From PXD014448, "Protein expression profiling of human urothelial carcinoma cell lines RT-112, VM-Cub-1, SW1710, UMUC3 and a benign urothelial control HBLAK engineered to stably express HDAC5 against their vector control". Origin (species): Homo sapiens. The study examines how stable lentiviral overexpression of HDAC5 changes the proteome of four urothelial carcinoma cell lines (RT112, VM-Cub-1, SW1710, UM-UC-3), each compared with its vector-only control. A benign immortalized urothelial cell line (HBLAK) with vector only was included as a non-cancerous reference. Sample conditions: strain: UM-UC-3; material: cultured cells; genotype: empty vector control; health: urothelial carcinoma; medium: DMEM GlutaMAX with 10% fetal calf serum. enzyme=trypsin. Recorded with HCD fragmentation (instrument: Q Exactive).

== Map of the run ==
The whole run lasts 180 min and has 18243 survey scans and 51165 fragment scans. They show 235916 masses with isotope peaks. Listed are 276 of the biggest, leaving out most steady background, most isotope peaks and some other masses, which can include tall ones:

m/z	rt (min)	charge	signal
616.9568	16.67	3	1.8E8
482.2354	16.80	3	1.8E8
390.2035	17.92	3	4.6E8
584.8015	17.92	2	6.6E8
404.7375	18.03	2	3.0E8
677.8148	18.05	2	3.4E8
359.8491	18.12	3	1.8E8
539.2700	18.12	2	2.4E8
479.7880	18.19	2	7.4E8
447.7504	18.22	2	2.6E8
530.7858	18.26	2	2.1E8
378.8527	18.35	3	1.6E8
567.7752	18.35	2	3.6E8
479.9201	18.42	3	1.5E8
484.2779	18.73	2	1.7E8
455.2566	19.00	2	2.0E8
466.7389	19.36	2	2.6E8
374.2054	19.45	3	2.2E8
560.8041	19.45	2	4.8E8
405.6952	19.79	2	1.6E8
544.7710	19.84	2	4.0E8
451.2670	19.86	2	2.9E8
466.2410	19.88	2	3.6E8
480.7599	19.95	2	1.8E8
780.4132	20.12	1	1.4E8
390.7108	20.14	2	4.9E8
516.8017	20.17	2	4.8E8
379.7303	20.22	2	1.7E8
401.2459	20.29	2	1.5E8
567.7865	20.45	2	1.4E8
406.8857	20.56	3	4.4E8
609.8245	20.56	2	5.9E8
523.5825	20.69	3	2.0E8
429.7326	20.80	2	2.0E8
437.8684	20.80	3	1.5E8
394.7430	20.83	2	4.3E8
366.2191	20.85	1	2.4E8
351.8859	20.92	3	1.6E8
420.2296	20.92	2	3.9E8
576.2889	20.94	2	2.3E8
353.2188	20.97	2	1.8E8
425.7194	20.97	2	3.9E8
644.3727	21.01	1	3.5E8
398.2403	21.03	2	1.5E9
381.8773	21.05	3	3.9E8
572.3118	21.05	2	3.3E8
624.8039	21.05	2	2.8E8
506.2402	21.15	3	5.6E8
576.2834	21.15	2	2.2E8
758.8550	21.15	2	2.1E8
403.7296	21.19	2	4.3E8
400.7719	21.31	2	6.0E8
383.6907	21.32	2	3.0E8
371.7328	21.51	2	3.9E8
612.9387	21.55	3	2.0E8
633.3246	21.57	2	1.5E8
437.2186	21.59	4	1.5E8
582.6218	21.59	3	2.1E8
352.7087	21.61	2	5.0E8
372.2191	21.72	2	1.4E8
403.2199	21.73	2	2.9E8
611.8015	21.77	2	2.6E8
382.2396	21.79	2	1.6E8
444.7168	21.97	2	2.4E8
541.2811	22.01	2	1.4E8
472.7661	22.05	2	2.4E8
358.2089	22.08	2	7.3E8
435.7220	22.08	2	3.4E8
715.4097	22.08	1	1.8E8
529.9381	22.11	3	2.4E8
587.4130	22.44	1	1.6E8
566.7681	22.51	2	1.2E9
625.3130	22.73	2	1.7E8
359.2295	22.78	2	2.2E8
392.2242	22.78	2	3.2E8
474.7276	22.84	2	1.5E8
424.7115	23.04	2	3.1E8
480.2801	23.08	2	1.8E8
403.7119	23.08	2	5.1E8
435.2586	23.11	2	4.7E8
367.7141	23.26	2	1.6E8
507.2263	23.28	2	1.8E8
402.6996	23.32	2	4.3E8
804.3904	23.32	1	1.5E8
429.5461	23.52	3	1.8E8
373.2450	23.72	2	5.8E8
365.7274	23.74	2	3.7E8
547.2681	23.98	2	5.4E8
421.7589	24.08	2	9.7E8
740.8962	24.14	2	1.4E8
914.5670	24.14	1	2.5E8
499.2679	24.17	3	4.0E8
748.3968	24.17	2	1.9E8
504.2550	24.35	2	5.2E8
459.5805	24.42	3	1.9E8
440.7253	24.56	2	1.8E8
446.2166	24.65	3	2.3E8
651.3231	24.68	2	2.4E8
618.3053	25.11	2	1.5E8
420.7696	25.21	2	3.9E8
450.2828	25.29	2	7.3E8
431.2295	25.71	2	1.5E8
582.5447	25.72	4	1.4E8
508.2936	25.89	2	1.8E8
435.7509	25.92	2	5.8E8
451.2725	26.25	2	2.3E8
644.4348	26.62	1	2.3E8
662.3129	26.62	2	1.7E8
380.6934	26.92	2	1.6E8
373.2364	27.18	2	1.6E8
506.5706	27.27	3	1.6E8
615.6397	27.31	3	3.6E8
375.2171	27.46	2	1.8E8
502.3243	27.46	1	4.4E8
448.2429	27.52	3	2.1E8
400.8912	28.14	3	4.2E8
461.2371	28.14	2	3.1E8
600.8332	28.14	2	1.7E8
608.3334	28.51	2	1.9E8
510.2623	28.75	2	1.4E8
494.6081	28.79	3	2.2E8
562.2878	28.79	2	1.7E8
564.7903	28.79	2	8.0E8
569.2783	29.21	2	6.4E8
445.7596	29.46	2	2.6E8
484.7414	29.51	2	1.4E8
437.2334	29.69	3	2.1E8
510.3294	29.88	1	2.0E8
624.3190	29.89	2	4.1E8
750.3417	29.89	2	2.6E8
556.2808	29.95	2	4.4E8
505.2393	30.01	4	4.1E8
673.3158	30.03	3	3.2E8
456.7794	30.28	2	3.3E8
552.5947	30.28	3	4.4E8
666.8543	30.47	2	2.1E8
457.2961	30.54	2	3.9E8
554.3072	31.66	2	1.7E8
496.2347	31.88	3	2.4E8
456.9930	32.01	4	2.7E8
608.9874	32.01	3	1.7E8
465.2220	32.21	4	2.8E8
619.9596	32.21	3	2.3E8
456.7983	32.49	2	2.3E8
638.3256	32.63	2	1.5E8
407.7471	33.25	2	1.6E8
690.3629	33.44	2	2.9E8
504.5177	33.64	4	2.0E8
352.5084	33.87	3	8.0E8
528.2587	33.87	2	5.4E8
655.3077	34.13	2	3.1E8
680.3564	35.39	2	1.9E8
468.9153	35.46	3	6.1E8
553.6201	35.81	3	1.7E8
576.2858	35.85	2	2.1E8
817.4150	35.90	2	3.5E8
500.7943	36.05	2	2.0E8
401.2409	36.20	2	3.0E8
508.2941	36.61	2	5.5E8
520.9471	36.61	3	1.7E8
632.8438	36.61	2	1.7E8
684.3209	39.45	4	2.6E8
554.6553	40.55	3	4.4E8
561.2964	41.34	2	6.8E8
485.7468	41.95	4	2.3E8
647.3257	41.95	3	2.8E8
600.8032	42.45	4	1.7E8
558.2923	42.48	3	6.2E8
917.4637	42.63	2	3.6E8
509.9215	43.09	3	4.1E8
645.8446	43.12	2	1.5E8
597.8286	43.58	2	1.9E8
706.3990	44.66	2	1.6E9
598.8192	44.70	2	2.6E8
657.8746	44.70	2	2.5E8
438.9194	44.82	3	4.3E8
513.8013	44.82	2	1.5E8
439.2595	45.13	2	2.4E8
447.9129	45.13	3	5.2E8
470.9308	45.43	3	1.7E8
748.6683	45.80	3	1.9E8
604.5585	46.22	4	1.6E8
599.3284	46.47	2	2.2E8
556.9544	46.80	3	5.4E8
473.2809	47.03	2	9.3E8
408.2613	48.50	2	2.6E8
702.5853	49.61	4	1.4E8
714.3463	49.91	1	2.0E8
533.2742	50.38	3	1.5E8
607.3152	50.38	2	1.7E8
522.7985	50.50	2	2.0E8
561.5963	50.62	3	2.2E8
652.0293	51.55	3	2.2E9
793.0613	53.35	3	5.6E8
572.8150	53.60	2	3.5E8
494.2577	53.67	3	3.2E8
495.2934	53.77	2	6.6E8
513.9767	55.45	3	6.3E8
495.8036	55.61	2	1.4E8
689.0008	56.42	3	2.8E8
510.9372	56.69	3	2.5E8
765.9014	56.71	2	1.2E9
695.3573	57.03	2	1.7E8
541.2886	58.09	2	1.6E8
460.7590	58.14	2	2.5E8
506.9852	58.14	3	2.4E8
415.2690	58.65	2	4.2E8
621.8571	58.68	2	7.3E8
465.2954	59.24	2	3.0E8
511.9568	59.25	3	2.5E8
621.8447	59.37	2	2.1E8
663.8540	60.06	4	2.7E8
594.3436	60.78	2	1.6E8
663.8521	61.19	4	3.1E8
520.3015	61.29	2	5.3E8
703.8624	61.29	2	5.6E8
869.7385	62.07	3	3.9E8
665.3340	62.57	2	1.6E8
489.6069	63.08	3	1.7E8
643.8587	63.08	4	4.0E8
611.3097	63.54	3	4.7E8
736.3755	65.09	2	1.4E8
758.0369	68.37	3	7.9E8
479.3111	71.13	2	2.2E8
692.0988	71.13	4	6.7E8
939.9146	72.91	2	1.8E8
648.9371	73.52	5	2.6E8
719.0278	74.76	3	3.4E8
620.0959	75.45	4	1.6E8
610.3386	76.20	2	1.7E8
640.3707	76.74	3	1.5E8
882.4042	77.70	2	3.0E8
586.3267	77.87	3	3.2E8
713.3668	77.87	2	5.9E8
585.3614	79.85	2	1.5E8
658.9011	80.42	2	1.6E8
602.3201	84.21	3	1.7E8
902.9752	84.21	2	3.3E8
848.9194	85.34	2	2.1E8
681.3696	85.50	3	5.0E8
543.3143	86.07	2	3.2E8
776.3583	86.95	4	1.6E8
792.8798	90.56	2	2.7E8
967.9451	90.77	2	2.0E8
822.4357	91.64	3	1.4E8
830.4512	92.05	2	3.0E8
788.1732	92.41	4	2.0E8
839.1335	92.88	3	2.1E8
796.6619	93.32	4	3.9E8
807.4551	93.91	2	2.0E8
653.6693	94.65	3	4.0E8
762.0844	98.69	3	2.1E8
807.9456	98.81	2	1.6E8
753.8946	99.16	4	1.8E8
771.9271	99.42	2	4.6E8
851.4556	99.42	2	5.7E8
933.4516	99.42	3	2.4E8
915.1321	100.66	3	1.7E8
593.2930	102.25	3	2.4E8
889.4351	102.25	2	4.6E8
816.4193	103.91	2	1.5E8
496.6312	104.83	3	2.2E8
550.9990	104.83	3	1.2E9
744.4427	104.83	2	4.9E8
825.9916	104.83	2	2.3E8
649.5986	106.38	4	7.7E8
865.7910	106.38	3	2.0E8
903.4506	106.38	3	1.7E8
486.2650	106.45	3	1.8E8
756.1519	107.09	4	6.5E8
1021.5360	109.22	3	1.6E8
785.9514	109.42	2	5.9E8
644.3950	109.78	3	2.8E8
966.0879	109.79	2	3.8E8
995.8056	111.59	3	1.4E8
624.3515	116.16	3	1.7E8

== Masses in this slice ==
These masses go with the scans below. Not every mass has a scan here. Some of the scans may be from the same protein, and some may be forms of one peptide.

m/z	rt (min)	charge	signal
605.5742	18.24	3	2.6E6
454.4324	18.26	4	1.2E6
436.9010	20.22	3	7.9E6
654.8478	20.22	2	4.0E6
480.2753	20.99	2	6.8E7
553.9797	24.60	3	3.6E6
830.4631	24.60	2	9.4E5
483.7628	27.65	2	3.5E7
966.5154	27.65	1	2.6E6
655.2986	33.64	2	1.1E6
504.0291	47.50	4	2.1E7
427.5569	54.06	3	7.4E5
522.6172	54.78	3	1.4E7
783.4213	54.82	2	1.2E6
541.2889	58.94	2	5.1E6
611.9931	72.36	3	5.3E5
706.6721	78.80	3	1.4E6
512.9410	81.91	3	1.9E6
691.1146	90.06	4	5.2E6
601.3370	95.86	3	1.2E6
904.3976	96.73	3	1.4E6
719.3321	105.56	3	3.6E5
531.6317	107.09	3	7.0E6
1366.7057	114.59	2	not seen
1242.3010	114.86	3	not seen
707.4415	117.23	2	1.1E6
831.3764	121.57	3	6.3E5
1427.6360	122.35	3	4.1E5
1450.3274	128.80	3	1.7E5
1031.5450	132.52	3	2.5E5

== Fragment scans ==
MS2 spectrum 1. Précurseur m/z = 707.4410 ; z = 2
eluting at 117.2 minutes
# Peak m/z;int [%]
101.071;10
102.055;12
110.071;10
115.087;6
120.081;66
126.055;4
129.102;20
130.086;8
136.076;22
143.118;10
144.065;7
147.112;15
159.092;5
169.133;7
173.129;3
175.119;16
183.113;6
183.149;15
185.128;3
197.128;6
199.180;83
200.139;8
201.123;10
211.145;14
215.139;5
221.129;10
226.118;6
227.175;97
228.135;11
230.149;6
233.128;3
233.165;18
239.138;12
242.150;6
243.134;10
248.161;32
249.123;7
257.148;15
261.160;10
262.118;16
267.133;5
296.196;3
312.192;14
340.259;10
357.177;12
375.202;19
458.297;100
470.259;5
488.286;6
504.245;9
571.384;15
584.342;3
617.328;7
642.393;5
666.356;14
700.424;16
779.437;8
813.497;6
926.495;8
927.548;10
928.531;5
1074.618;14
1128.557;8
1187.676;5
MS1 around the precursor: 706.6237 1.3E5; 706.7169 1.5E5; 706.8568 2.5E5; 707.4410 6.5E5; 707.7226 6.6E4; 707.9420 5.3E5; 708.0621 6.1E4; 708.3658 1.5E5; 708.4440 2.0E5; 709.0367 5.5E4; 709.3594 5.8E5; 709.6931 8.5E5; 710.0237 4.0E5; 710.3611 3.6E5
Labelled peaks: 147.112 y(1) +K, 248.161 y(2) +T, 458.297 y(4) +PI, 571.384 y(5) +I, 700.424 y(6) +E, 927.548 y(8) +NI, 1074.618 y(9) +F, 227.175 b(2) +IL, 340.259 b(3) +I, 129.102 y(1)-H2O, 130.086 y(1)-NH3, 230.149 y(2)-H2O, 584.342 b(5)-NH3, 199.180 a(2), 183.149 int IP-CO, 197.128 int IT-H2O, 200.139 int NI-CO, 211.145 int IP, 215.139 int IT, 228.135 int NI, 233.165 int IF-CO, 243.134 int IE, 261.160 int IF, 262.118 int FN, 312.192 int PIT, 357.177 int NIE, 375.202 int IFN, 470.259 int NIEI, 488.286 int LIFN, 504.245 int FNIE, 102.055 immonium E, 120.081 immonium F
Candidates:
#1 ILIFNIEIPITK: confident, 99%
Protein: HBS1-like protein (HBS1L, Q9Y450)

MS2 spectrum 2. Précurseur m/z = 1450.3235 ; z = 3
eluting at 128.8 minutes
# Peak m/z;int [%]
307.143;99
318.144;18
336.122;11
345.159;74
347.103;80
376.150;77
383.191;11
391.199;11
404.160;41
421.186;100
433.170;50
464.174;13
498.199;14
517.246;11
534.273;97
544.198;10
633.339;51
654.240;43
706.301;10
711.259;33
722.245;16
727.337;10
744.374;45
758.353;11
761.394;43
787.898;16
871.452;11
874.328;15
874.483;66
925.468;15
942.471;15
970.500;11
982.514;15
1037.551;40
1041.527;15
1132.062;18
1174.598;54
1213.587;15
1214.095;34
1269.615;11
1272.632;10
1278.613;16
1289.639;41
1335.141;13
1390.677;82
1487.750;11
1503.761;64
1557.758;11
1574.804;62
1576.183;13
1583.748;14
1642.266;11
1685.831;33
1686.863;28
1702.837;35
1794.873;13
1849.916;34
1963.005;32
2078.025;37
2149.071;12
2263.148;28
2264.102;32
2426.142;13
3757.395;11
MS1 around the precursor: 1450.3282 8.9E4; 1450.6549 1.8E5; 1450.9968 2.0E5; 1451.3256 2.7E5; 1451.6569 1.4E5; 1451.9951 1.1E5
Labelled peaks: 307.143 y(2) +C(cam)K, 421.186 y(3) +N, 534.273 y(4) +L, 633.339 y(5) +V, 761.394 y(6) +Q, 874.483 y(7) +I, 1037.551 y(8) +Y, 1174.598 y(9) +H, 1289.639 y(10) +D, 1390.677 y(11) +T, 1503.761 y(12) +I, 1574.804 y(13) +A, 787.898 y(13)²⁺, 1702.837 y(14) +Q, 1849.916 y(15) +F, 925.468 y(15)²⁺, 1963.005 y(16) +L, 2078.025 y(17) +D, 2149.071 y(18) +A, 2263.148 y(19) +N, 1132.062 y(19)²⁺, 2426.142 y(20) +Y, 1213.587 y(20)²⁺, 345.159 b(3) +ALC(cam), 404.160 y(3)-NH3, 517.246 y(4)-NH3, 744.374 y(6)-NH3, 1557.758 y(13)-NH3, 1685.831 y(14)-NH3, 1269.615 y(21)-NH3²⁺, 318.144 int GPY, 347.103 int C(cam)EG, 376.150 int PYD, 391.199 int NYL, 433.170 int GPYD, 464.174 int YNAD, 498.199 int GYNY, 654.240 int PYDYD, 711.259 int PYDYDG, 1214.095 y(20)²⁺ iso1
Candidates:
#1 ALC(cam)EGPYDYDGYNYLEYNADLFQAITDHYIQVLNC(cam)K: confident, 99%
Protein: Prolyl 3-hydroxylase 1 (P3H1, Q32P28)

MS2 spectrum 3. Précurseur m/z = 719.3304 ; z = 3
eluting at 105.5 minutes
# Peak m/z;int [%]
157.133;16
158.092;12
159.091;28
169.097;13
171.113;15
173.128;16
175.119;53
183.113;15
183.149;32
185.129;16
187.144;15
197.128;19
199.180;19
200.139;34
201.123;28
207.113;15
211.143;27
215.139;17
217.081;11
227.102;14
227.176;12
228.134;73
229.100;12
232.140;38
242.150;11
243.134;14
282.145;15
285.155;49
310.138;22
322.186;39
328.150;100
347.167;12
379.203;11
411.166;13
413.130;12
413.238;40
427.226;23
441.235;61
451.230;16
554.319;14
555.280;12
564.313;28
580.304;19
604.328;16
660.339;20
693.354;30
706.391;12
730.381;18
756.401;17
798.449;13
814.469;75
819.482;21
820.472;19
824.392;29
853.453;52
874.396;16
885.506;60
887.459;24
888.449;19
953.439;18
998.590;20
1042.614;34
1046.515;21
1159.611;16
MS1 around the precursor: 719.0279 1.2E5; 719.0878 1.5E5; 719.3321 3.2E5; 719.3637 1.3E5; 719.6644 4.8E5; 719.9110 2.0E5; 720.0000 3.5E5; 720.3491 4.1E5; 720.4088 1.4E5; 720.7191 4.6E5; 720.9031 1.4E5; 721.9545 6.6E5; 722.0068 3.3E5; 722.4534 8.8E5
Labelled peaks: 175.119 y(1) +R, 322.186 y(2) +F, 451.230 y(3) +E, 564.313 y(4) +L, 693.354 y(5) +E, 824.392 y(6) +M, 953.439 y(7) +E, 411.166 b(4), 874.396 b(9), 158.092 y(1)-NH3, 229.100 a(2)
Candidates:
#1 C(pyrocam)LGPPAAHSLSEEMELEFR: likely, 65%
Protein: Prolyl 3-hydroxylase 1 (P3H1, Q32P28), if the peptide is right

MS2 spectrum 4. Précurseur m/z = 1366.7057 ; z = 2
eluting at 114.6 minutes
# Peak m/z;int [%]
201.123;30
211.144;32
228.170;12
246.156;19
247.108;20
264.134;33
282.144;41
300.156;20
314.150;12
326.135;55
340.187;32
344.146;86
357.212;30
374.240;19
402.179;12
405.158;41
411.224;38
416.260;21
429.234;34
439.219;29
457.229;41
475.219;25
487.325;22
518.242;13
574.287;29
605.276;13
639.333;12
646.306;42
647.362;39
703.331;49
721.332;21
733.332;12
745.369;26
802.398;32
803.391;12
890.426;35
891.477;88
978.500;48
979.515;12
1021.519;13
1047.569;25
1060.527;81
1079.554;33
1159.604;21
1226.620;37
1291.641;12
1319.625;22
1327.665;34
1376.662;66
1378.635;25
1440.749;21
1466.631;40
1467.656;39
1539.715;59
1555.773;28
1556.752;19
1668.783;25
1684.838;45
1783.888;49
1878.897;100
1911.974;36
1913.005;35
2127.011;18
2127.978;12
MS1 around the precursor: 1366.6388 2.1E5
Labelled peaks: 374.240 y(3) +QVK, 487.325 y(4) +L, 647.362 y(5) +C(cam), 891.477 y(7) +PF, 978.500 y(8) +S, 1079.554 y(9) +T, 1226.620 y(10) +F, 1327.665 y(11) +T, 1440.749 y(12) +L, 1555.773 y(13) +D, 1684.838 y(14) +E, 1783.888 y(15) +V, 1911.974 y(16) +K, 344.146 b(3) +EVD, 457.229 b(4) +I, 721.332 b(6) +YT, 1047.569 b(9) +VKV, 1291.641 b(11) +ED, 228.170 y(2)-H2O, 357.212 y(3)-NH3, 326.135 b(3)-H2O, 439.219 b(4)-H2O, 703.331 b(6)-H2O, 802.398 b(7)-H2O, 1159.604 b(10)-NH3, 201.123 a(2), 429.234 a(4), 402.179 int C(cam)LQ, 405.158 int PFC(cam), 518.242 int PFC(cam)L, 745.369 int PFC(cam)LQV
Candidates:
#1 EVDIYTVKVEDLTFTSPFC(cam)LQVK as its M+1 isotope: confident, 99%
Protein: Protein arginine N-methyltransferase 1 (PRMT1, Q99873)

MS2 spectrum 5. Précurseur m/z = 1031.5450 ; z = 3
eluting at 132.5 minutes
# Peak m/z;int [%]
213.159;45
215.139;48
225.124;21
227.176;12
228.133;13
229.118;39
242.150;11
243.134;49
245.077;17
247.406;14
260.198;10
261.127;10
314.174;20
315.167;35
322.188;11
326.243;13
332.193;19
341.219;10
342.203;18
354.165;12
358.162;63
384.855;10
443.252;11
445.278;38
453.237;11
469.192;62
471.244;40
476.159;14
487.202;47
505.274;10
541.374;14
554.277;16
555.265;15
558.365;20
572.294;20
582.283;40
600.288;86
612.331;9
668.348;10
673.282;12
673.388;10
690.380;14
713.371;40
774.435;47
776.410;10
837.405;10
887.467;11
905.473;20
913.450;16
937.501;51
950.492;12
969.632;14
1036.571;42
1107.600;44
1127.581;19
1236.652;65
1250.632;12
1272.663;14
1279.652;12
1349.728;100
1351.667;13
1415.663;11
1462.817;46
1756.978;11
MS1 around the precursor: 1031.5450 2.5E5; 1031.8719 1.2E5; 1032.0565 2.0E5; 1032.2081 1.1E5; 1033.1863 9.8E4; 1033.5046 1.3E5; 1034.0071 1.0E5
Labelled peaks: 332.193 y(3) +QGK, 445.278 y(4) +I, 558.365 y(5) +I, 673.388 y(6) +D, 774.435 y(7) +T, 937.501 y(8) +Y, 1036.571 y(9) +V, 1107.600 y(10) +A, 1236.652 y(11) +E, 1349.728 y(12) +I, 1462.817 y(13) +I, 229.118 b(2) +DL, 358.162 b(3) +E, 315.167 y(3)-NH3, 314.174 int IEA, 342.203 int DLI, 443.252 int TDII, 471.244 int LEDL, 487.202 int ELED
Candidates:
#1 DLEMRNLRELEDLIIEAVYTDIIQGK as its M+3 isotope: likely, 65%
#2 DLEMRN(deam)LRELEDLIIEAVYTDIIQGK as its M+2 isotope: unlikely, 35%
A deamidated peptide is hard to tell from a heavier isotope of the unmodified one.
Protein: COP9 signalosome complex subunit 7b (COPS7B, Q9H9Q2)

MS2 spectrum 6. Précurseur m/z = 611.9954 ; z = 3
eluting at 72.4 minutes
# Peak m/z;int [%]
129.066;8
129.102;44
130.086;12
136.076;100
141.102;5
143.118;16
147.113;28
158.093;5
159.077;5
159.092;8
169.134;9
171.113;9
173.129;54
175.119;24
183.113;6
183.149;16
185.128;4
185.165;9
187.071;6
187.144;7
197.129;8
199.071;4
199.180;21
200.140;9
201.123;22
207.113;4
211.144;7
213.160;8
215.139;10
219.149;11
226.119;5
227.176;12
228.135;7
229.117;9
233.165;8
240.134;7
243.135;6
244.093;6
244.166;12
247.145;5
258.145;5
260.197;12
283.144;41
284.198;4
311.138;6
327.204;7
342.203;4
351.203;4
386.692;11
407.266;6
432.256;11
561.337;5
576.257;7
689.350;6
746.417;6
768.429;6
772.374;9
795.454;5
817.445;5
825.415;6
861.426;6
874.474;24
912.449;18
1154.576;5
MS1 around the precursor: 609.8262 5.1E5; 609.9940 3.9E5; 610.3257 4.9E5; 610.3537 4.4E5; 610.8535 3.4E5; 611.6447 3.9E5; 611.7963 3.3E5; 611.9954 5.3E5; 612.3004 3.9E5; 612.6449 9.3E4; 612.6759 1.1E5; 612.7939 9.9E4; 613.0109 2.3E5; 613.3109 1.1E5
Labelled peaks: 175.119 y(1) +R, 432.256 y(4) +GSI, 746.417 y(7) +TNV, 874.474 y(9) +GA, 576.257 b(5), 861.426 b(8) +LTA, 158.093 y(1)-NH3, 772.374 b(7)-H2O, 386.692 b(7)-H2O²⁺
Candidates:
#1 HGFFSLTAVGATNVGSIR: probable, 90%
Protein: Phosphatidylserine decarboxylase proenzyme, mitochondrial (PISD, Q9UG56)

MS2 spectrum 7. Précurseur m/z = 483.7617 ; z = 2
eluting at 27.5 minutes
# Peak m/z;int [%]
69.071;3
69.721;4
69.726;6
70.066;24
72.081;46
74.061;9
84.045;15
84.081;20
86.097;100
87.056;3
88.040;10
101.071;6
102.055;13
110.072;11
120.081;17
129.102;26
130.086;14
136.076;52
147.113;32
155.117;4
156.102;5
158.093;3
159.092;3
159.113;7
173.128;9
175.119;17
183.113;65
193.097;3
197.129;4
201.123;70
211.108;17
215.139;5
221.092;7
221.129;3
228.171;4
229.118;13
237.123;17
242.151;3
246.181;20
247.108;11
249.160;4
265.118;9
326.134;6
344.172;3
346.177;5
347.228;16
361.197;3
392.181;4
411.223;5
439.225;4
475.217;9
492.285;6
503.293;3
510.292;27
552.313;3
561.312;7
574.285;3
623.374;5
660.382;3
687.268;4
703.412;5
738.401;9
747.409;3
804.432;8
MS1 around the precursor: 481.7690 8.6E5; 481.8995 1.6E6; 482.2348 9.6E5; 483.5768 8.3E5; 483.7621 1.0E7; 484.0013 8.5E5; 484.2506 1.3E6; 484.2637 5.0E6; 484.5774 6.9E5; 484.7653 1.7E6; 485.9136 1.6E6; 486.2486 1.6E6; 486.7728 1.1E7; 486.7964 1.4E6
Labelled peaks: 147.113 y(1) +K, 246.181 y(2) +V, 347.228 y(3) +T, 510.292 y(4) +Y, 623.374 y(5) +I, 738.401 y(6) +D, 229.118 b(2) +EV, 129.102 y(1)-H2O, 130.086 y(1)-NH3, 228.171 y(2)-H2O, 492.285 y(4)-H2O, 211.108 b(2)-H2O, 326.134 b(3)-H2O, 102.055 a(1), 201.123 a(2), 237.123 int YT-CO, 247.108 int YT-H2O, 265.118 int YT, 392.181 int DIY, 72.081 immonium V, 74.061 immonium T, 84.045 immonium E-H2O, 84.081 immonium K-NH3, 86.097 immonium L/I, 88.040 immonium D, 136.076 immonium Y
Candidates:
#1 EVDIYTVK: confident, 99%
Protein: Protein arginine N-methyltransferase 1 (PRMT1, Q99873) (or a close relative)

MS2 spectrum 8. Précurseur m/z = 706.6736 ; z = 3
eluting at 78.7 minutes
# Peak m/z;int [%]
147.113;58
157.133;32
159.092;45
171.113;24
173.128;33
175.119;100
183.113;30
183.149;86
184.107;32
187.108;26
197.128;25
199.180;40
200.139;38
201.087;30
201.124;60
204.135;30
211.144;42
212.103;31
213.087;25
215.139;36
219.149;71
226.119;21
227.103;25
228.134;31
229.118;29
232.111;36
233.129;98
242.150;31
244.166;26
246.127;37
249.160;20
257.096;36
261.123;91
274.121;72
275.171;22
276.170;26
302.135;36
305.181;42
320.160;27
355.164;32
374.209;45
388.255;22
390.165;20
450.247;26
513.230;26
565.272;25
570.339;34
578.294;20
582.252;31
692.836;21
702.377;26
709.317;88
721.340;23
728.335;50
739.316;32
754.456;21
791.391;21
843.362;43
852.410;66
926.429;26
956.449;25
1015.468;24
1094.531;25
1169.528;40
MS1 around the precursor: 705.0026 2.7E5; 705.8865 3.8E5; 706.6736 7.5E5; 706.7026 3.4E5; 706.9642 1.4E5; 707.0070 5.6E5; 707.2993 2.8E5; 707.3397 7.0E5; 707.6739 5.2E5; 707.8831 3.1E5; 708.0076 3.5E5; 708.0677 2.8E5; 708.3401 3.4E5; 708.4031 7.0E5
Labelled peaks: 147.113 y(1) +K, 204.135 y(2) +G, 305.181 y(3) +T, 578.294 y(5) +C(cam)I, 926.429 y(9), 1169.528 y(11) +DQ, 274.121 b(2) +LC(cam), 187.108 y(2)-NH3, 201.124 y(4)-NH3²⁺, 246.127 a(2)
Candidates:
#1 LC(cam)VSDVFKDQGSGFC(cam)ITGK: probable, 90%
Protein: HBS1-like protein (HBS1L, Q9Y450)

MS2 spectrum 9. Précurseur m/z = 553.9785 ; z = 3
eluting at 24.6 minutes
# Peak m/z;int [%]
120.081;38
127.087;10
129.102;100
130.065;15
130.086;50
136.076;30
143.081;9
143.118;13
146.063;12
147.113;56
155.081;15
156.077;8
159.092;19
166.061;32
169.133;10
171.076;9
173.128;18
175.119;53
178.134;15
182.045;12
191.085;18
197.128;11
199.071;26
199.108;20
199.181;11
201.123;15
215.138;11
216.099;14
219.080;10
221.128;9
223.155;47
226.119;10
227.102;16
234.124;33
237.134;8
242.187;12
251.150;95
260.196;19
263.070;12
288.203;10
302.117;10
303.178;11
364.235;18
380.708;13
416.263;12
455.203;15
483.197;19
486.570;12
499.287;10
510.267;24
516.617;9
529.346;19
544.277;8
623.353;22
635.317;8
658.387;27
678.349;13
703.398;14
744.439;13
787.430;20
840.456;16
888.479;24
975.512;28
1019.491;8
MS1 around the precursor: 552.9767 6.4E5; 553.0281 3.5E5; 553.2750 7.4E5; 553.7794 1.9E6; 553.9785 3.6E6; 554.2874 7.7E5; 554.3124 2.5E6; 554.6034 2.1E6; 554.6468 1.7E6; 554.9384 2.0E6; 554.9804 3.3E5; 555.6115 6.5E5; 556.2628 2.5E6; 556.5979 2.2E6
Labelled peaks: 147.113 y(1) +K, 260.196 y(2) +L, 703.398 y(6), 840.456 y(7) +H, 251.150 b(2) +LH, 364.235 b(3) +I, 129.102 y(1)-H2O, 130.086 y(1)-NH3, 242.187 y(2)-H2O, 635.317 b(11)-H2O²⁺, 223.155 a(2)
Candidates:
#1 LHISQLQHENSILK: probable, 90%
Protein: Dynactin subunit 1 (DCTN1, Q14203)

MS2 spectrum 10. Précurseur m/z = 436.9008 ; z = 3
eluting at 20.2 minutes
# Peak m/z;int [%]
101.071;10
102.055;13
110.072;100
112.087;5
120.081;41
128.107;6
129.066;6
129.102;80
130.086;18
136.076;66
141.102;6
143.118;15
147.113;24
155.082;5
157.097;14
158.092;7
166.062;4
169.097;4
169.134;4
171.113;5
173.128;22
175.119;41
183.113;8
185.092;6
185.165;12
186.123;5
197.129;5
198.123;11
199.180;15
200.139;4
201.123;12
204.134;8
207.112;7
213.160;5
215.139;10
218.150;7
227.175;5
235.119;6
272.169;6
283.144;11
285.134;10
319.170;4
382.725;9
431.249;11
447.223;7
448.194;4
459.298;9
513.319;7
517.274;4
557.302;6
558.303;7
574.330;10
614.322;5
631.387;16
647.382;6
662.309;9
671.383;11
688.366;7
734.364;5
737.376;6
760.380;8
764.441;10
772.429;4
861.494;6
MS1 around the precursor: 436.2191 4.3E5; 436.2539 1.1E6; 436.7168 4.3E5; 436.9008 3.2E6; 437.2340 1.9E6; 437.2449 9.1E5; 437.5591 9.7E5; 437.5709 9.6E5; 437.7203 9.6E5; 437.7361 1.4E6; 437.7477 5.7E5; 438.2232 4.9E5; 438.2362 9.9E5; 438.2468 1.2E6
Labelled peaks: 147.113 y(1) +K, 218.150 y(2) +A, 459.298 y(4) +LQ, 764.441 y(7) +PAH, 382.725 y(7)²⁺, 861.494 y(8) +P, 431.249 y(8)²⁺, 448.194 b(3) +YFH, 129.102 y(1)-H2O, 130.086 y(1)-NH3, 200.139 y(2)-H2O, 201.123 y(2)-NH3, 283.144 a(2), 141.102 int PA-CO, 169.097 int PA, 235.119 int HP, 285.134 int FH, 101.071 immonium Q, 110.072 immonium H, 120.081 immonium F, 136.076 immonium Y
Candidates:
#1 YFHPPAHLQAK: confident, 99%
Protein: Muscleblind-like protein 1 (MBNL1, Q9NR56) (or a close relative)

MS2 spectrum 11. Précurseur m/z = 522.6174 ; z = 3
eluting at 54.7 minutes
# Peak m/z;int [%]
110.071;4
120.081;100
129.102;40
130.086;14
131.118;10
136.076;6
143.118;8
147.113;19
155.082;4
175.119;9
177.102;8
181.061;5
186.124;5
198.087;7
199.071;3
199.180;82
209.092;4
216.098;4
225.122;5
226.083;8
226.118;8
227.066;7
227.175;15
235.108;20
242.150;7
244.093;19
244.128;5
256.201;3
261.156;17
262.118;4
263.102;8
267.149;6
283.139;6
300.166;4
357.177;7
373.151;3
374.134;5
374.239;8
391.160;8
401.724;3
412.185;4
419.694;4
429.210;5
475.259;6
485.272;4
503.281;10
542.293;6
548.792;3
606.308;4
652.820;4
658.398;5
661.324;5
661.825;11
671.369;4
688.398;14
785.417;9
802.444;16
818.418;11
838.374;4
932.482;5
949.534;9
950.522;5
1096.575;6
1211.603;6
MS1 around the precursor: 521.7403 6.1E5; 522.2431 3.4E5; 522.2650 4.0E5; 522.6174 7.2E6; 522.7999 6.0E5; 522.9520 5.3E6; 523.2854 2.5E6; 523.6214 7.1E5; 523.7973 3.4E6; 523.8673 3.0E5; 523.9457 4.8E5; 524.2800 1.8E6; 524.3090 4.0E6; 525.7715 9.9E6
Labelled peaks: 147.113 y(1) +K, 261.156 y(2) +N, 374.239 y(3) +L, 503.281 y(4) +E, 688.398 y(6) +GK, 802.444 y(7) +N, 401.724 y(7)²⁺, 475.259 y(8)²⁺ +F, 1096.575 y(9) +F, 548.792 y(9)²⁺, 1211.603 y(10) +D, 606.308 y(10)²⁺, 227.175 b(2) +LL, 129.102 y(1)-H2O, 130.086 y(1)-NH3, 244.128 y(2)-NH3, 485.272 y(4)-H2O, 671.369 y(6)-NH3, 785.417 y(7)-NH3, 932.482 y(8)-NH3, 661.324 y(11)-H2O²⁺, 661.825 y(11)-NH3²⁺, 199.180 a(2), 186.124 int GK, 216.098 int QD-CO, 235.108 int DF-CO, 242.150 int LQ, 244.093 int QD, 262.118 int FN, 263.102 int DF, 300.166 int NGK, 357.177 int LQD, 391.160 int QDF, 429.210 int NGKE, 120.081 immonium F
Candidates:
#1 LLQDFFNGKELNK: confident, 99%
Protein: Heat shock cognate 71 kDa protein (HSPA8, P11142) (or a close relative)

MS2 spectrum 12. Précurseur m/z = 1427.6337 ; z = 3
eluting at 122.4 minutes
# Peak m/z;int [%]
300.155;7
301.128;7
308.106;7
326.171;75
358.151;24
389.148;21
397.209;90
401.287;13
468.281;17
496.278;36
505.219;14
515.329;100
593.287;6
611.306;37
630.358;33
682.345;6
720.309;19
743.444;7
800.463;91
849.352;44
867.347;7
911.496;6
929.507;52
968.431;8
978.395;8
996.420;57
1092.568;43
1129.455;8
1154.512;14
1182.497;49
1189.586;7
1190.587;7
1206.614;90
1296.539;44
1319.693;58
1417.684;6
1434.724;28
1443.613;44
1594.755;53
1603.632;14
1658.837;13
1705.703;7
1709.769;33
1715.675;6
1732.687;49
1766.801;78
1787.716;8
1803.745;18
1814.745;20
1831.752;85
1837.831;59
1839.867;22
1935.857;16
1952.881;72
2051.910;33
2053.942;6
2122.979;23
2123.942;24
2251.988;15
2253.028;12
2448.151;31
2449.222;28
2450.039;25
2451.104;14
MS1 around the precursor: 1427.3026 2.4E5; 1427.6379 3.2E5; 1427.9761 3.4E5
Labelled peaks: 401.287 y(3) +LLR, 515.329 y(4) +N, 630.358 y(5) +D, 743.444 y(6) +L, 800.463 y(7) +G, 929.507 y(8) +E, 1092.568 y(9) +Y, 1206.614 y(10) +N, 1319.693 y(11) +I, 1434.724 y(12) +D, 1594.755 y(13) +C(cam), 1709.769 y(14) +D, 1766.801 y(15) +G, 1837.831 y(16) +A, 1952.881 y(17) +D, 2122.979 y(19) +AV, 2448.151 y(22) +PVE, 358.151 b(3) +YGH, 505.219 b(4) +F, 720.309 b(6) +SQ, 849.352 b(7) +E, 996.420 b(8) +F, 1182.497 b(9) +W, 1296.539 b(10) +N, 1443.613 b(11) +F, 1603.632 b(12) +C(cam), 1732.687 b(13) +E, 1831.752 b(14) +V, 911.496 y(8)-H2O, 1189.586 y(10)-NH3, 1417.684 y(12)-NH3, 1935.857 y(17)-NH3, 968.431 y(17)-NH3²⁺, 1715.675 b(13)-NH3, 1154.512 a(9), 300.155 int VEA, 301.128 int WN, 308.106 int FC(cam), 326.171 int EVP, 389.148 int C(cam)EV, 397.209 int PVEA, 496.278 int PVEAV, 611.306 int PVEAVD, 1190.587 y(10)-NH3 iso1
Candidates:
#1 YGHFSQEFWNFC(cam)EVPVEAVDAGDC(cam)DINYEGLDNLLR as its M+2 isotope: confident, 99%
Protein: Distal membrane-arm assembly complex protein 2 (DMAC2, Q9NW81)

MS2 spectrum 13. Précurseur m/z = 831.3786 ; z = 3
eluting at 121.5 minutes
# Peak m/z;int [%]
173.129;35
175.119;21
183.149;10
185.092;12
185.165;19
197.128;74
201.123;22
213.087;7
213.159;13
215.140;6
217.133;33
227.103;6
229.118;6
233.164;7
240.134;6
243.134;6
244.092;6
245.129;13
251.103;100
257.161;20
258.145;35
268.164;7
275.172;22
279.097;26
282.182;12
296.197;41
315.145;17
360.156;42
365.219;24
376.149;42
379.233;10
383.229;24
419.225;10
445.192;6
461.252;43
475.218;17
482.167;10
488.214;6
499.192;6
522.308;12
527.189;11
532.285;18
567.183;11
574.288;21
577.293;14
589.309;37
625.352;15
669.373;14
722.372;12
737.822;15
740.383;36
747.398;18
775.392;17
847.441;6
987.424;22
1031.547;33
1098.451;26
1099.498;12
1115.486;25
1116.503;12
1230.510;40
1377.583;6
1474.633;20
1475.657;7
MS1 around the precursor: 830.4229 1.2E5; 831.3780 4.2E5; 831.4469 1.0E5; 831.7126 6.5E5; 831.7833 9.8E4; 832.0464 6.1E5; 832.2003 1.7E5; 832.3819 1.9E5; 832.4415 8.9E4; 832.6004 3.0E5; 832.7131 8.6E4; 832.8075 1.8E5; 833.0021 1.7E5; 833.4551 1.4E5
Labelled peaks: 275.172 y(2) +QK, 461.252 y(3) +W, 532.285 y(4) +A, 589.309 y(5) +G, 775.392 y(6) +W, 987.424 y(8) +D(-h2o)D, 1115.486 y(9) +Q, 1230.510 y(10) +D, 1377.583 y(11) +F, 1474.633 y(12) +P, 737.822 y(12)²⁺, 279.097 b(2) +DY, 376.149 b(3) +P, 475.218 b(4) +V, 574.288 b(5) +V, 257.161 y(2)-H2O, 258.145 y(2)-NH3, 1098.451 y(9)-NH3, 251.103 a(2), 173.129 int SI-CO, 185.092 int DP-CO, 197.128 int PV, 201.123 int SI, 213.087 int DP, 215.140 int IE-CO, 217.133 int PF-CO, 243.134 int IE, 244.092 int DQ, 245.129 int PF, 296.197 int PVV, 315.145 int WQ, 360.156 int DPF, 383.229 int PVVS, 445.192 int SIED, 488.214 int PFDQ, 527.189 int QD(-h2o)DW, 625.352 int PVVSIE
Candidates:
#1 DYPVVSIEDPFDQD(-h2o)DWGAWQK: possible, 45%
#2 DYPVVSIEDPFDQDD(-h2o)WGAWQK: possible, 45%
Same sequence; the site is what is uncertain.
Protein: Alpha-enolase (ENO1, P06733)

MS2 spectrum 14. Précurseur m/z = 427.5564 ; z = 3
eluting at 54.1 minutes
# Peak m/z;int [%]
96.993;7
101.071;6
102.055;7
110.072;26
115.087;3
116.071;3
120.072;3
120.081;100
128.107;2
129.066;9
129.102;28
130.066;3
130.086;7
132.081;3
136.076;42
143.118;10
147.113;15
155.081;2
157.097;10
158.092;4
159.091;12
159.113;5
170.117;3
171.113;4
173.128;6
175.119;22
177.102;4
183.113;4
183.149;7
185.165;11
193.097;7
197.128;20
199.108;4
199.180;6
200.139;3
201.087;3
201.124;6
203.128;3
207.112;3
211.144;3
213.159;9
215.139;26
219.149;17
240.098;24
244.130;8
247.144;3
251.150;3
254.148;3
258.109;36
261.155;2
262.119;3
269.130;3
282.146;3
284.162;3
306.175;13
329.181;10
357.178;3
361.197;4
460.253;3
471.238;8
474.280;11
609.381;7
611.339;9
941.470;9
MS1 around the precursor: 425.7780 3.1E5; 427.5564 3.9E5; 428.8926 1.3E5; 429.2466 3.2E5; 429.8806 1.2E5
Labelled peaks: 175.119 y(1) +R, 361.197 y(2) +W, 474.280 y(3) +L, 611.339 y(4) +H, 306.175 y(4)²⁺, 941.470 y(7) +SGW, 471.238 y(7)²⁺, 158.092 y(1)-NH3, 102.055 a(1), 215.139 a(2), 110.072 immonium H, 159.091 immonium W
Candidates:
#1 EIPSGWHLWR: confident, 99%
Protein: E3 ubiquitin-protein ligase UBR2 (UBR2, Q8IWV8)

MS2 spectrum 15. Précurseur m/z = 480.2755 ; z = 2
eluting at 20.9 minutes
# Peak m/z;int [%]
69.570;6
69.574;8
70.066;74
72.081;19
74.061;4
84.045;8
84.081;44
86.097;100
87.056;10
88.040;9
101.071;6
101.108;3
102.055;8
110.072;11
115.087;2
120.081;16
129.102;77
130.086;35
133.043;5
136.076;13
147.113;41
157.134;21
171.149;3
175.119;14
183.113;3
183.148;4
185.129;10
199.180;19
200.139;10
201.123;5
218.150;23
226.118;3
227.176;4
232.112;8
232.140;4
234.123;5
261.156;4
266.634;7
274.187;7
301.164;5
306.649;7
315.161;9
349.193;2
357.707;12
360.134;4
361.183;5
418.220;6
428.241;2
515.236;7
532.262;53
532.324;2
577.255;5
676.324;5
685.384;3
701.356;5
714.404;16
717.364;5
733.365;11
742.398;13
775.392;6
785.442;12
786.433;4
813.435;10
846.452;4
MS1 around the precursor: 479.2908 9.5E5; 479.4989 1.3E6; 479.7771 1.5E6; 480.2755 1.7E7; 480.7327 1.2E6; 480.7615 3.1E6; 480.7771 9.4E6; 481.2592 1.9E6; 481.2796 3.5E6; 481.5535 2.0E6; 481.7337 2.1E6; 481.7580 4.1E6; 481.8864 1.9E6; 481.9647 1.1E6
Labelled peaks: 147.113 y(1) +K, 218.150 y(2) +A, 418.220 b(3) +NFR, 532.262 b(4) +N, 266.634 b(4)²⁺, 315.161 b(5)²⁺ +P, 742.398 b(6) +L, 813.435 b(7) +A, 129.102 y(1)-H2O, 130.086 y(1)-NH3, 200.139 y(2)-H2O, 201.123 y(2)-NH3, 515.236 b(4)-NH3, 306.649 b(5)-NH3²⁺, 87.056 a(1), 234.123 a(2), 714.404 a(6), 785.442 a(7), 157.134 int LA-CO, 185.129 int LA, 70.066 immonium P, 84.081 immonium K-NH3, 86.097 immonium L/I, 101.108 immonium K, 120.081 immonium F
Candidates:
#1 NFRNPLAK: confident, 99%
Protein: Alpha-enolase (ENO1, P06733)

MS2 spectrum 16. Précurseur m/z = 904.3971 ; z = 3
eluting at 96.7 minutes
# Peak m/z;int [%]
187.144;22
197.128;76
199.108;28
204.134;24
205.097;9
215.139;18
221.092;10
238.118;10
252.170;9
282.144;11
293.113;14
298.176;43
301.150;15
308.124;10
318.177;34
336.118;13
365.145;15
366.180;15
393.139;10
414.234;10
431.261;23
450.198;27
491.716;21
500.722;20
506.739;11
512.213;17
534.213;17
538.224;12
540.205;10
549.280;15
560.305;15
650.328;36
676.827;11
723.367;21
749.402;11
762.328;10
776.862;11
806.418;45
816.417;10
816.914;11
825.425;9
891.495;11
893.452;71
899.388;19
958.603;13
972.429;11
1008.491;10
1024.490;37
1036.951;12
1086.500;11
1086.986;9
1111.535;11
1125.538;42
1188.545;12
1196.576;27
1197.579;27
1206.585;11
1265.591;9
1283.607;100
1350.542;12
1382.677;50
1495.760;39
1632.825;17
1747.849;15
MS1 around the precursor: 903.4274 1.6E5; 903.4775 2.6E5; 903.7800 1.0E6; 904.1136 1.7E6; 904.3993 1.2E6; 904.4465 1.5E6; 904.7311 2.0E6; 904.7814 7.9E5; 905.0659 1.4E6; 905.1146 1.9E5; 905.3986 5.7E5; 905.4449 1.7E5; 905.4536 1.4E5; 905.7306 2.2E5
Labelled peaks: 204.134 y(2) +GK, 318.177 y(3) +N, 431.261 y(4) +L, 560.305 y(5) +E, 723.367 y(6) +Y, 1008.491 y(9) +DAV, 776.862 y(14)²⁺, 972.429 y(17)²⁺ +FED, 1036.951 y(18)²⁺ +E, 1086.500 y(19)²⁺ +V, 1188.545 y(21)²⁺ +GF, 336.118 b(3) +N(deam)GY, 393.139 b(4) +G, 540.205 b(5) +F, 301.150 y(3)-NH3, 414.234 y(4)-NH3, 308.124 a(3), 365.145 a(4), 512.213 a(5)
Candidates:
#1 N(deam)GYGFVEFEDSRDADDAVYELNGK: probable, 95%
Protein: Serine/arginine-rich splicing factor 6 (SRSF6, Q13247)

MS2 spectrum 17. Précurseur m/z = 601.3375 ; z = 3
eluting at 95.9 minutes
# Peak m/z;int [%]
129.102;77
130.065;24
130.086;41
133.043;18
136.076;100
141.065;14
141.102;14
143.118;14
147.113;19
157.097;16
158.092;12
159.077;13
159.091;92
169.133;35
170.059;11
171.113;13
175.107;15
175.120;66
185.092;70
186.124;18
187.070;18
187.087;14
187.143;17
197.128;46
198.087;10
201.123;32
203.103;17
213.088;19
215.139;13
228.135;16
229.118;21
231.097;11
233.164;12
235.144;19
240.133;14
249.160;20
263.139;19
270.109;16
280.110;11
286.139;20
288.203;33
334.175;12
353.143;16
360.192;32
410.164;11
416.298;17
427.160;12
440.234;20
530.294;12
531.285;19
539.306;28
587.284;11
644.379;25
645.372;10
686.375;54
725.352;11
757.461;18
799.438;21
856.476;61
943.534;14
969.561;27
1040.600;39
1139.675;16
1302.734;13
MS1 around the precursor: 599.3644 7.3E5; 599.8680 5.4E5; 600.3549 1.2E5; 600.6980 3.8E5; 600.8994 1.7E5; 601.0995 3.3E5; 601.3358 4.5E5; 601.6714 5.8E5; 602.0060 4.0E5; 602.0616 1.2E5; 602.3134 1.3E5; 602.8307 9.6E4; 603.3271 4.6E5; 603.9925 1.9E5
Labelled peaks: 175.120 y(1) +R, 440.234 y(3) +QH, 539.306 y(4) +V, 686.375 y(5) +F, 856.476 y(7) +GI, 969.561 y(8) +L, 1040.600 y(9) +A, 1139.675 y(10) +V, 1302.734 y(11) +Y, 203.103 b(2) +TT, 158.092 y(1)-NH3, 185.092 b(2)-H2O, 286.139 b(3)-H2O, 175.107 a(2), 334.175 int YVA, 360.192 int PVY, 530.294 int PVYVA, 136.076 immonium Y
Candidates:
#1 TTTPVYVALGIFVQHR: confident, 99%
Protein: 5'-AMP-activated protein kinase subunit gamma-1 (PRKAG1, P54619)

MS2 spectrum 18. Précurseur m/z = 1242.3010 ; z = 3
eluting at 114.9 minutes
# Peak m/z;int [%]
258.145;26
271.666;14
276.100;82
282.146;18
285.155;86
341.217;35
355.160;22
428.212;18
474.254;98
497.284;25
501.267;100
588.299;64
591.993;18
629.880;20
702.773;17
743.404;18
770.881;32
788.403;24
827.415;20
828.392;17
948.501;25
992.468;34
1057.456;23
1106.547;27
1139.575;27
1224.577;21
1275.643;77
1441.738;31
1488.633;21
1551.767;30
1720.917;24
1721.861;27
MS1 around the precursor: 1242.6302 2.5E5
Labelled peaks: 501.267 y(4), 588.299 y(5) +S, 992.468 y(8) +FQE, 285.155 b(3) +GQV, 770.881 b(13)²⁺, 258.145 y(2)-NH3, 341.217 int QVL, 355.160 int PEQ
Candidates:
#1 GQVLFDKVC(cam)EHLNLLEKDYFGLLFQESPEQK as its M+1 isotope: probable, 90%
Protein: Band 4.1-like protein 2 (EPB41L2, O43491)

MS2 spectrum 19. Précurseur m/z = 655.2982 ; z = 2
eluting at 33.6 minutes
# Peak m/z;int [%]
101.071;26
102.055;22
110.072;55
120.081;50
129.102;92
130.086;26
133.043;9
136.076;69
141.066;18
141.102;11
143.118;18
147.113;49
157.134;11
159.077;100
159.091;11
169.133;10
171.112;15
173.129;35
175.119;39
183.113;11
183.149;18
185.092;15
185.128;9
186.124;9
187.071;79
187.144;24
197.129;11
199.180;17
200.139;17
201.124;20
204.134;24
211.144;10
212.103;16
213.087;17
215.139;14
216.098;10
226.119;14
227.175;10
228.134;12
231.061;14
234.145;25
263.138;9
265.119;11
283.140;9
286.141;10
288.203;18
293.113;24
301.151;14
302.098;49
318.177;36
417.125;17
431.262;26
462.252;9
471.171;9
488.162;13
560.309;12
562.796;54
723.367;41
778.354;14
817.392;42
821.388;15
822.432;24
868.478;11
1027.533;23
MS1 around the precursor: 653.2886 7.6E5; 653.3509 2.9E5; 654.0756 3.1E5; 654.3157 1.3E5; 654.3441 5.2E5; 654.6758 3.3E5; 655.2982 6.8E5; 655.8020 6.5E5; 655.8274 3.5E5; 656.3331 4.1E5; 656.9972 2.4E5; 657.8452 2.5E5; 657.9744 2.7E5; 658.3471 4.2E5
Compared with scan 16, the neutral mass is about 1401.59 Da lighter. Shared peaks include scan 16's y(2), y(3), y(4), y(5) and y(6).
Labelled peaks: 147.113 y(1) +K, 204.134 y(2) +G, 318.177 y(3) +N, 431.262 y(4) +L, 560.309 y(5) +E, 723.367 y(6) +Y, 822.432 y(7) +V, 187.071 b(2) +DA, 302.098 b(3) +D, 417.125 b(4) +D, 488.162 b(5) +A, 129.102 y(1)-H2O, 130.086 y(1)-NH3, 186.124 y(2)-H2O, 301.151 y(3)-NH3, 159.077 a(2), 286.141 int DAV, 102.055 immonium E, 136.076 immonium Y
Candidates:
#1 DADDAVYELNGK: confident, 99%
Protein: Serine/arginine-rich splicing factor 6 (SRSF6, Q13247) (or a close relative)

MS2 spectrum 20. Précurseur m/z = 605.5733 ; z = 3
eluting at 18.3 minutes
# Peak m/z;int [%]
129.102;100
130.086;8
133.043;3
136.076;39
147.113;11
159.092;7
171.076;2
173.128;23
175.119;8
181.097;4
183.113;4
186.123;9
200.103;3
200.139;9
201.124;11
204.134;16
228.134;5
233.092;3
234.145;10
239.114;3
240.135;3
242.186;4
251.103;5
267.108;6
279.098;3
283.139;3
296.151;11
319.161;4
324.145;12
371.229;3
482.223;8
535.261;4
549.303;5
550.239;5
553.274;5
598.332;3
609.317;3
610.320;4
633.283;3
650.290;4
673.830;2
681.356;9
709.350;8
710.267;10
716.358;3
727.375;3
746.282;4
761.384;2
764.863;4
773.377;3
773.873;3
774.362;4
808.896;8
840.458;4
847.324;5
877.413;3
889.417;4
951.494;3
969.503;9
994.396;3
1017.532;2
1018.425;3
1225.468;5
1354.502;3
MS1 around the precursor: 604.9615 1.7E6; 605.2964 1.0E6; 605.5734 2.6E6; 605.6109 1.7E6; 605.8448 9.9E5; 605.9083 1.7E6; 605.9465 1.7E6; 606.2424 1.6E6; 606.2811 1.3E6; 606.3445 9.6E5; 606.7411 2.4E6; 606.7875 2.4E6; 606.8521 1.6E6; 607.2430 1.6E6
Labelled peaks: 175.119 y(1) +R, 550.239 y(4) +SQC(cam), 710.267 y(5) +C(cam), 847.324 y(6) +H, 994.396 y(7) +F, 1225.468 y(9) +AC(cam), 1354.502 y(10) +E, 746.282 y(11)²⁺ +H, 324.145 b(2) +HW, 267.108 y(4)-NH3²⁺, 296.151 a(2), 133.043 immonium C(cam), 159.092 immonium W
Candidates:
#1 HWHEAC(cam)FHC(cam)SQC(cam)R: confident, 99%
Protein: Four and a half LIM domains protein 2 (FHL2, Q14192)

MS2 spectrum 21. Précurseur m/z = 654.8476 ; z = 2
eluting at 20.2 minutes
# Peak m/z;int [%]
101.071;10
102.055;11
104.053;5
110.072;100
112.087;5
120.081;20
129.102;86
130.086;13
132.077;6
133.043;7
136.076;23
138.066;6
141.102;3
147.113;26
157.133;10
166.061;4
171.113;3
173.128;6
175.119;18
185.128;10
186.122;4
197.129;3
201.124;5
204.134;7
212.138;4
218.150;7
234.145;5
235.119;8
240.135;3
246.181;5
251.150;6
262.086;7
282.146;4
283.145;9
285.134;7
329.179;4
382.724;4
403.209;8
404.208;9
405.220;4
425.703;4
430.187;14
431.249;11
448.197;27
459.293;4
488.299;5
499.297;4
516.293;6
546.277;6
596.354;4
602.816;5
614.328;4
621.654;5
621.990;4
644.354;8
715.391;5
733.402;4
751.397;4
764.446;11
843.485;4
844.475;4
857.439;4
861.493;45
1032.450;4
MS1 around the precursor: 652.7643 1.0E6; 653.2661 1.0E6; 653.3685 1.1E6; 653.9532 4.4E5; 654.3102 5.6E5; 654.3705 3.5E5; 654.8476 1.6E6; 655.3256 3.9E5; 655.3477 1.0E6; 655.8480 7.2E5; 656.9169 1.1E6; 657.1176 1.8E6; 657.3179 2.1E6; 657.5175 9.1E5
The same neutral mass as scan 10, at another charge and at about the same time. Recurring here: that scan's b(3), y(1), y(2), y(4), y(7), y(7)²⁺, y(8) and y(8)²⁺.
Labelled peaks: 147.113 y(1) +K, 218.150 y(2) +A, 459.293 y(4) +LQ, 596.354 y(5) +H, 764.446 y(7) +PA, 382.724 y(7)²⁺, 861.493 y(8) +P, 431.249 y(8)²⁺, 448.197 b(3) +YFH, 425.703 b(7)²⁺, 546.277 b(9)²⁺ +LQ, 129.102 y(1)-H2O, 130.086 y(1)-NH3, 201.124 y(2)-NH3, 329.179 y(3)-NH3, 430.187 b(3)-H2O, 283.145 a(2), 235.119 int HP, 251.150 int HL, 285.134 int FH, 403.209 int HPPA, 516.293 int PPAHL, 644.354 int PPAHLQ, 101.071 immonium Q, 110.072 immonium H, 120.081 immonium F, 136.076 immonium Y
Candidates:
#1 YFHPPAHLQAK: confident, 99%
Protein: Muscleblind-like protein 1 (MBNL1, Q9NR56) (or a close relative)

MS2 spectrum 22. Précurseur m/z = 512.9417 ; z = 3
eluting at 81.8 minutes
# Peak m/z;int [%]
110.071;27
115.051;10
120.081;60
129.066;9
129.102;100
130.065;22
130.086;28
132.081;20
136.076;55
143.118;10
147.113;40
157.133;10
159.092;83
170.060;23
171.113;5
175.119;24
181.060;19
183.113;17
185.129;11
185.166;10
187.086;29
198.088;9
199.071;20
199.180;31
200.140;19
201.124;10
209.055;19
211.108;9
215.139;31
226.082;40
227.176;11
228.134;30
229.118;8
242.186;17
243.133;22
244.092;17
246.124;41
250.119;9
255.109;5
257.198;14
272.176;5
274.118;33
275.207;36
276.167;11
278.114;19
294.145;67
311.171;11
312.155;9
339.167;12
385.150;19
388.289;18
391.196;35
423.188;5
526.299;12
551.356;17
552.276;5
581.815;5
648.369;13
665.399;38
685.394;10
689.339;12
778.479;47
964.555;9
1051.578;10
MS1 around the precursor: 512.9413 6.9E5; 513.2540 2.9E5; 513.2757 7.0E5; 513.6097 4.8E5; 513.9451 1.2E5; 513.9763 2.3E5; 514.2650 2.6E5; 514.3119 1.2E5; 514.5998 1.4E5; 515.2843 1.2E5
Labelled peaks: 147.113 y(1) +K, 275.207 y(2) +K, 388.289 y(3) +L, 551.356 y(4) +Y, 665.399 y(5) +N, 778.479 y(6) +L, 964.555 y(7) +W, 1051.578 y(8) +S, 526.299 y(8)²⁺, 244.092 b(2) +EN, 129.102 y(1)-H2O, 130.086 y(1)-NH3, 257.198 y(2)-H2O, 648.369 y(5)-NH3, 581.815 y(9)-H2O²⁺, 226.082 b(2)-H2O, 339.167 b(3)-H2O, 391.196 int LNY, 136.076 immonium Y, 159.092 immonium W
Candidates:
#1 ENLESWLNYLKK: confident, 99%
Protein: Guanine nucleotide-binding protein-like 3 (GNL3, Q9BVP2)

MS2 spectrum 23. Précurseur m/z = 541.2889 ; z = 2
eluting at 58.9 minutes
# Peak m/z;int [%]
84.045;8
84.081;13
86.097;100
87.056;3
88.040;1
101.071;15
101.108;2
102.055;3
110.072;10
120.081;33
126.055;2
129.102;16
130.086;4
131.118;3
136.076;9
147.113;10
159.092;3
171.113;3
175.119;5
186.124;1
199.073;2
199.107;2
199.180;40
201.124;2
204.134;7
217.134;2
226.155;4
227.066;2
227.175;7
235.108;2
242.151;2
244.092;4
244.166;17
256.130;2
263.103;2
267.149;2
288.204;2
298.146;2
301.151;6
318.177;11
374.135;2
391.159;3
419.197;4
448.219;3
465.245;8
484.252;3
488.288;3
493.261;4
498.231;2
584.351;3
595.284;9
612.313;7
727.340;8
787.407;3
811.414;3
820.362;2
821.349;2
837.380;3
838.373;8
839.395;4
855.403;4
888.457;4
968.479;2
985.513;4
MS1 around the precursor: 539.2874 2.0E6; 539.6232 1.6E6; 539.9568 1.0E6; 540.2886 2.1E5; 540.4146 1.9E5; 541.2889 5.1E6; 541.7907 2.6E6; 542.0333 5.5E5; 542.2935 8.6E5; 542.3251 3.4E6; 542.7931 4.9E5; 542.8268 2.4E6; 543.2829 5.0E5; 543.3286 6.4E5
Against scan 11, this peptide measures about 484.27 Da lighter. Shared peaks include scan 11's b(2) and y(1). Shifted by that mass: scan 11's y(6) to 204.134 (y(2) here), y(7) to 318.177 (y(3) here), y(9) to 612.313 (y(5) here), y(10) to 727.340 (y(6) here).
Labelled peaks: 147.113 y(1) +K, 204.134 y(2) +G, 318.177 y(3) +N, 465.245 y(4) +F, 612.313 y(5) +F, 727.340 y(6) +D, 855.403 y(7) +Q, 968.479 y(8) +L, 227.175 b(2) +LL, 129.102 y(1)-H2O, 130.086 y(1)-NH3, 186.124 y(2)-H2O, 301.151 y(3)-NH3, 448.219 y(4)-NH3, 595.284 y(5)-NH3, 298.146 y(5)-NH3²⁺, 837.380 y(7)-H2O, 838.373 y(7)-NH3, 419.197 y(7)-H2O²⁺, 199.180 a(2), 235.108 int DF-CO, 242.151 int LQ, 244.092 int QD, 263.103 int DF, 391.159 int QDF, 84.045 immonium Q-NH3, 84.081 immonium K-NH3, 86.097 immonium L/I, 87.056 immonium N, 88.040 immonium D, 101.071 immonium Q, 101.108 immonium K, 120.081 immonium F
Candidates:
#1 LLQDFFNGK: confident, 99%
Protein: Heat shock cognate 71 kDa protein (HSPA8, P11142) (or a close relative)

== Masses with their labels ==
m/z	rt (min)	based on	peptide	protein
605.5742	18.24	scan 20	HWHEAC(cam)FHC(cam)SQC(cam)R	FHL2
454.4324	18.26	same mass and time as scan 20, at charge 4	HWHEAC(cam)FHC(cam)SQC(cam)R	FHL2
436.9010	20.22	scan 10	YFHPPAHLQAK	MBNL1 (or a close relative)
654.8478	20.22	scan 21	YFHPPAHLQAK	MBNL1 (or a close relative)
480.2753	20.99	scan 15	NFRNPLAK	ENO1
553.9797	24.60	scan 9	LHISQLQHENSILK	DCTN1
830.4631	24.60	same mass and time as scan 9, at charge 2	LHISQLQHENSILK	DCTN1
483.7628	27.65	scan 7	EVDIYTVK	PRMT1 (or a close relative)
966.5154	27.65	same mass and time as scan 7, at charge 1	EVDIYTVK	PRMT1 (or a close relative)
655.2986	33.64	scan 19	DADDAVYELNGK	SRSF6 (or a close relative)
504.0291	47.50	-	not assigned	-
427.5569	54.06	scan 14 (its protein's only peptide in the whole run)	EIPSGWHLWR	UBR2 (rests on one peptide)
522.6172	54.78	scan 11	LLQDFFNGKELNK	HSPA8 (or a close relative)
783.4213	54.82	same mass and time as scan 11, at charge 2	LLQDFFNGKELNK	HSPA8 (or a close relative)
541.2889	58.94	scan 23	LLQDFFNGK	HSPA8 (or a close relative)
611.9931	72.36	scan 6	HGFFSLTAVGATNVGSIR	PISD
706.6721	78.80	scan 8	LC(cam)VSDVFKDQGSGFC(cam)ITGK	HBS1L
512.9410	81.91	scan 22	ENLESWLNYLKK	GNL3
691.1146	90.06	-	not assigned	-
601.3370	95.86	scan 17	TTTPVYVALGIFVQHR	PRKAG1
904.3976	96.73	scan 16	N(deam)GYGFVEFEDSRDADDAVYELNGK	SRSF6
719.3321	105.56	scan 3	C(pyrocam)LGPPAAHSLSEEMELEFR (uncertain)	P3H1, if the peptide is right
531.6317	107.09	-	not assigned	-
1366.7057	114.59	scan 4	EVDIYTVKVEDLTFTSPFC(cam)LQVK as its M+1 isotope	PRMT1
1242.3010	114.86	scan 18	GQVLFDKVC(cam)EHLNLLEKDYFGLLFQESPEQK as its M+1 isotope	EPB41L2
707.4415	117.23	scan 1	ILIFNIEIPITK	HBS1L
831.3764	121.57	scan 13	DYPVVSIEDPFDQD(-h2o)DWGAWQK (site uncertain)	ENO1
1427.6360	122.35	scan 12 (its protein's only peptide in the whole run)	YGHFSQEFWNFC(cam)EVPVEAVDAGDC(cam)DINYEGLDNLLR as its M+2 isotope	DMAC2 (rests on one peptide)
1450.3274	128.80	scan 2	ALC(cam)EGPYDYDGYNYLEYNADLFQAITDHYIQVLNC(cam)K	P3H1
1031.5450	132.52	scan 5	DLEMRNLRELEDLIIEAVYTDIIQGK as its M+3 isotope (uncertain)	COPS7B

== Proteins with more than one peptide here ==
- Scans 1 and 8: 2 peptides of HBS1-like protein (HBS1L, Q9Y450). These scans cover residues 490-508 and 585-596 of its 684 residues.
- Scans 4 and 7: 2 peptides of Protein arginine N-methyltransferase 1 (PRMT1, Q99873). These scans cover residues 254-276 of its 371 residues. 1 of the peptides could also come from a close relative.
- Scans 11 and 23: 2 peptides of Heat shock cognate 71 kDa protein (HSPA8, P11142). These scans cover residues 349-361 of its 646 residues. Each could also come from a close relative.
- Scans 13 and 15: 2 peptides of Alpha-enolase (ENO1, P06733). These scans cover residues 286-306 and 427-434 of its 434 residues.
- Scans 16 and 19: 2 peptides of Serine/arginine-rich splicing factor 6 (SRSF6, Q13247). These scans cover residues 35-58 of its 344 residues. 1 of the peptides could also come from a close relative.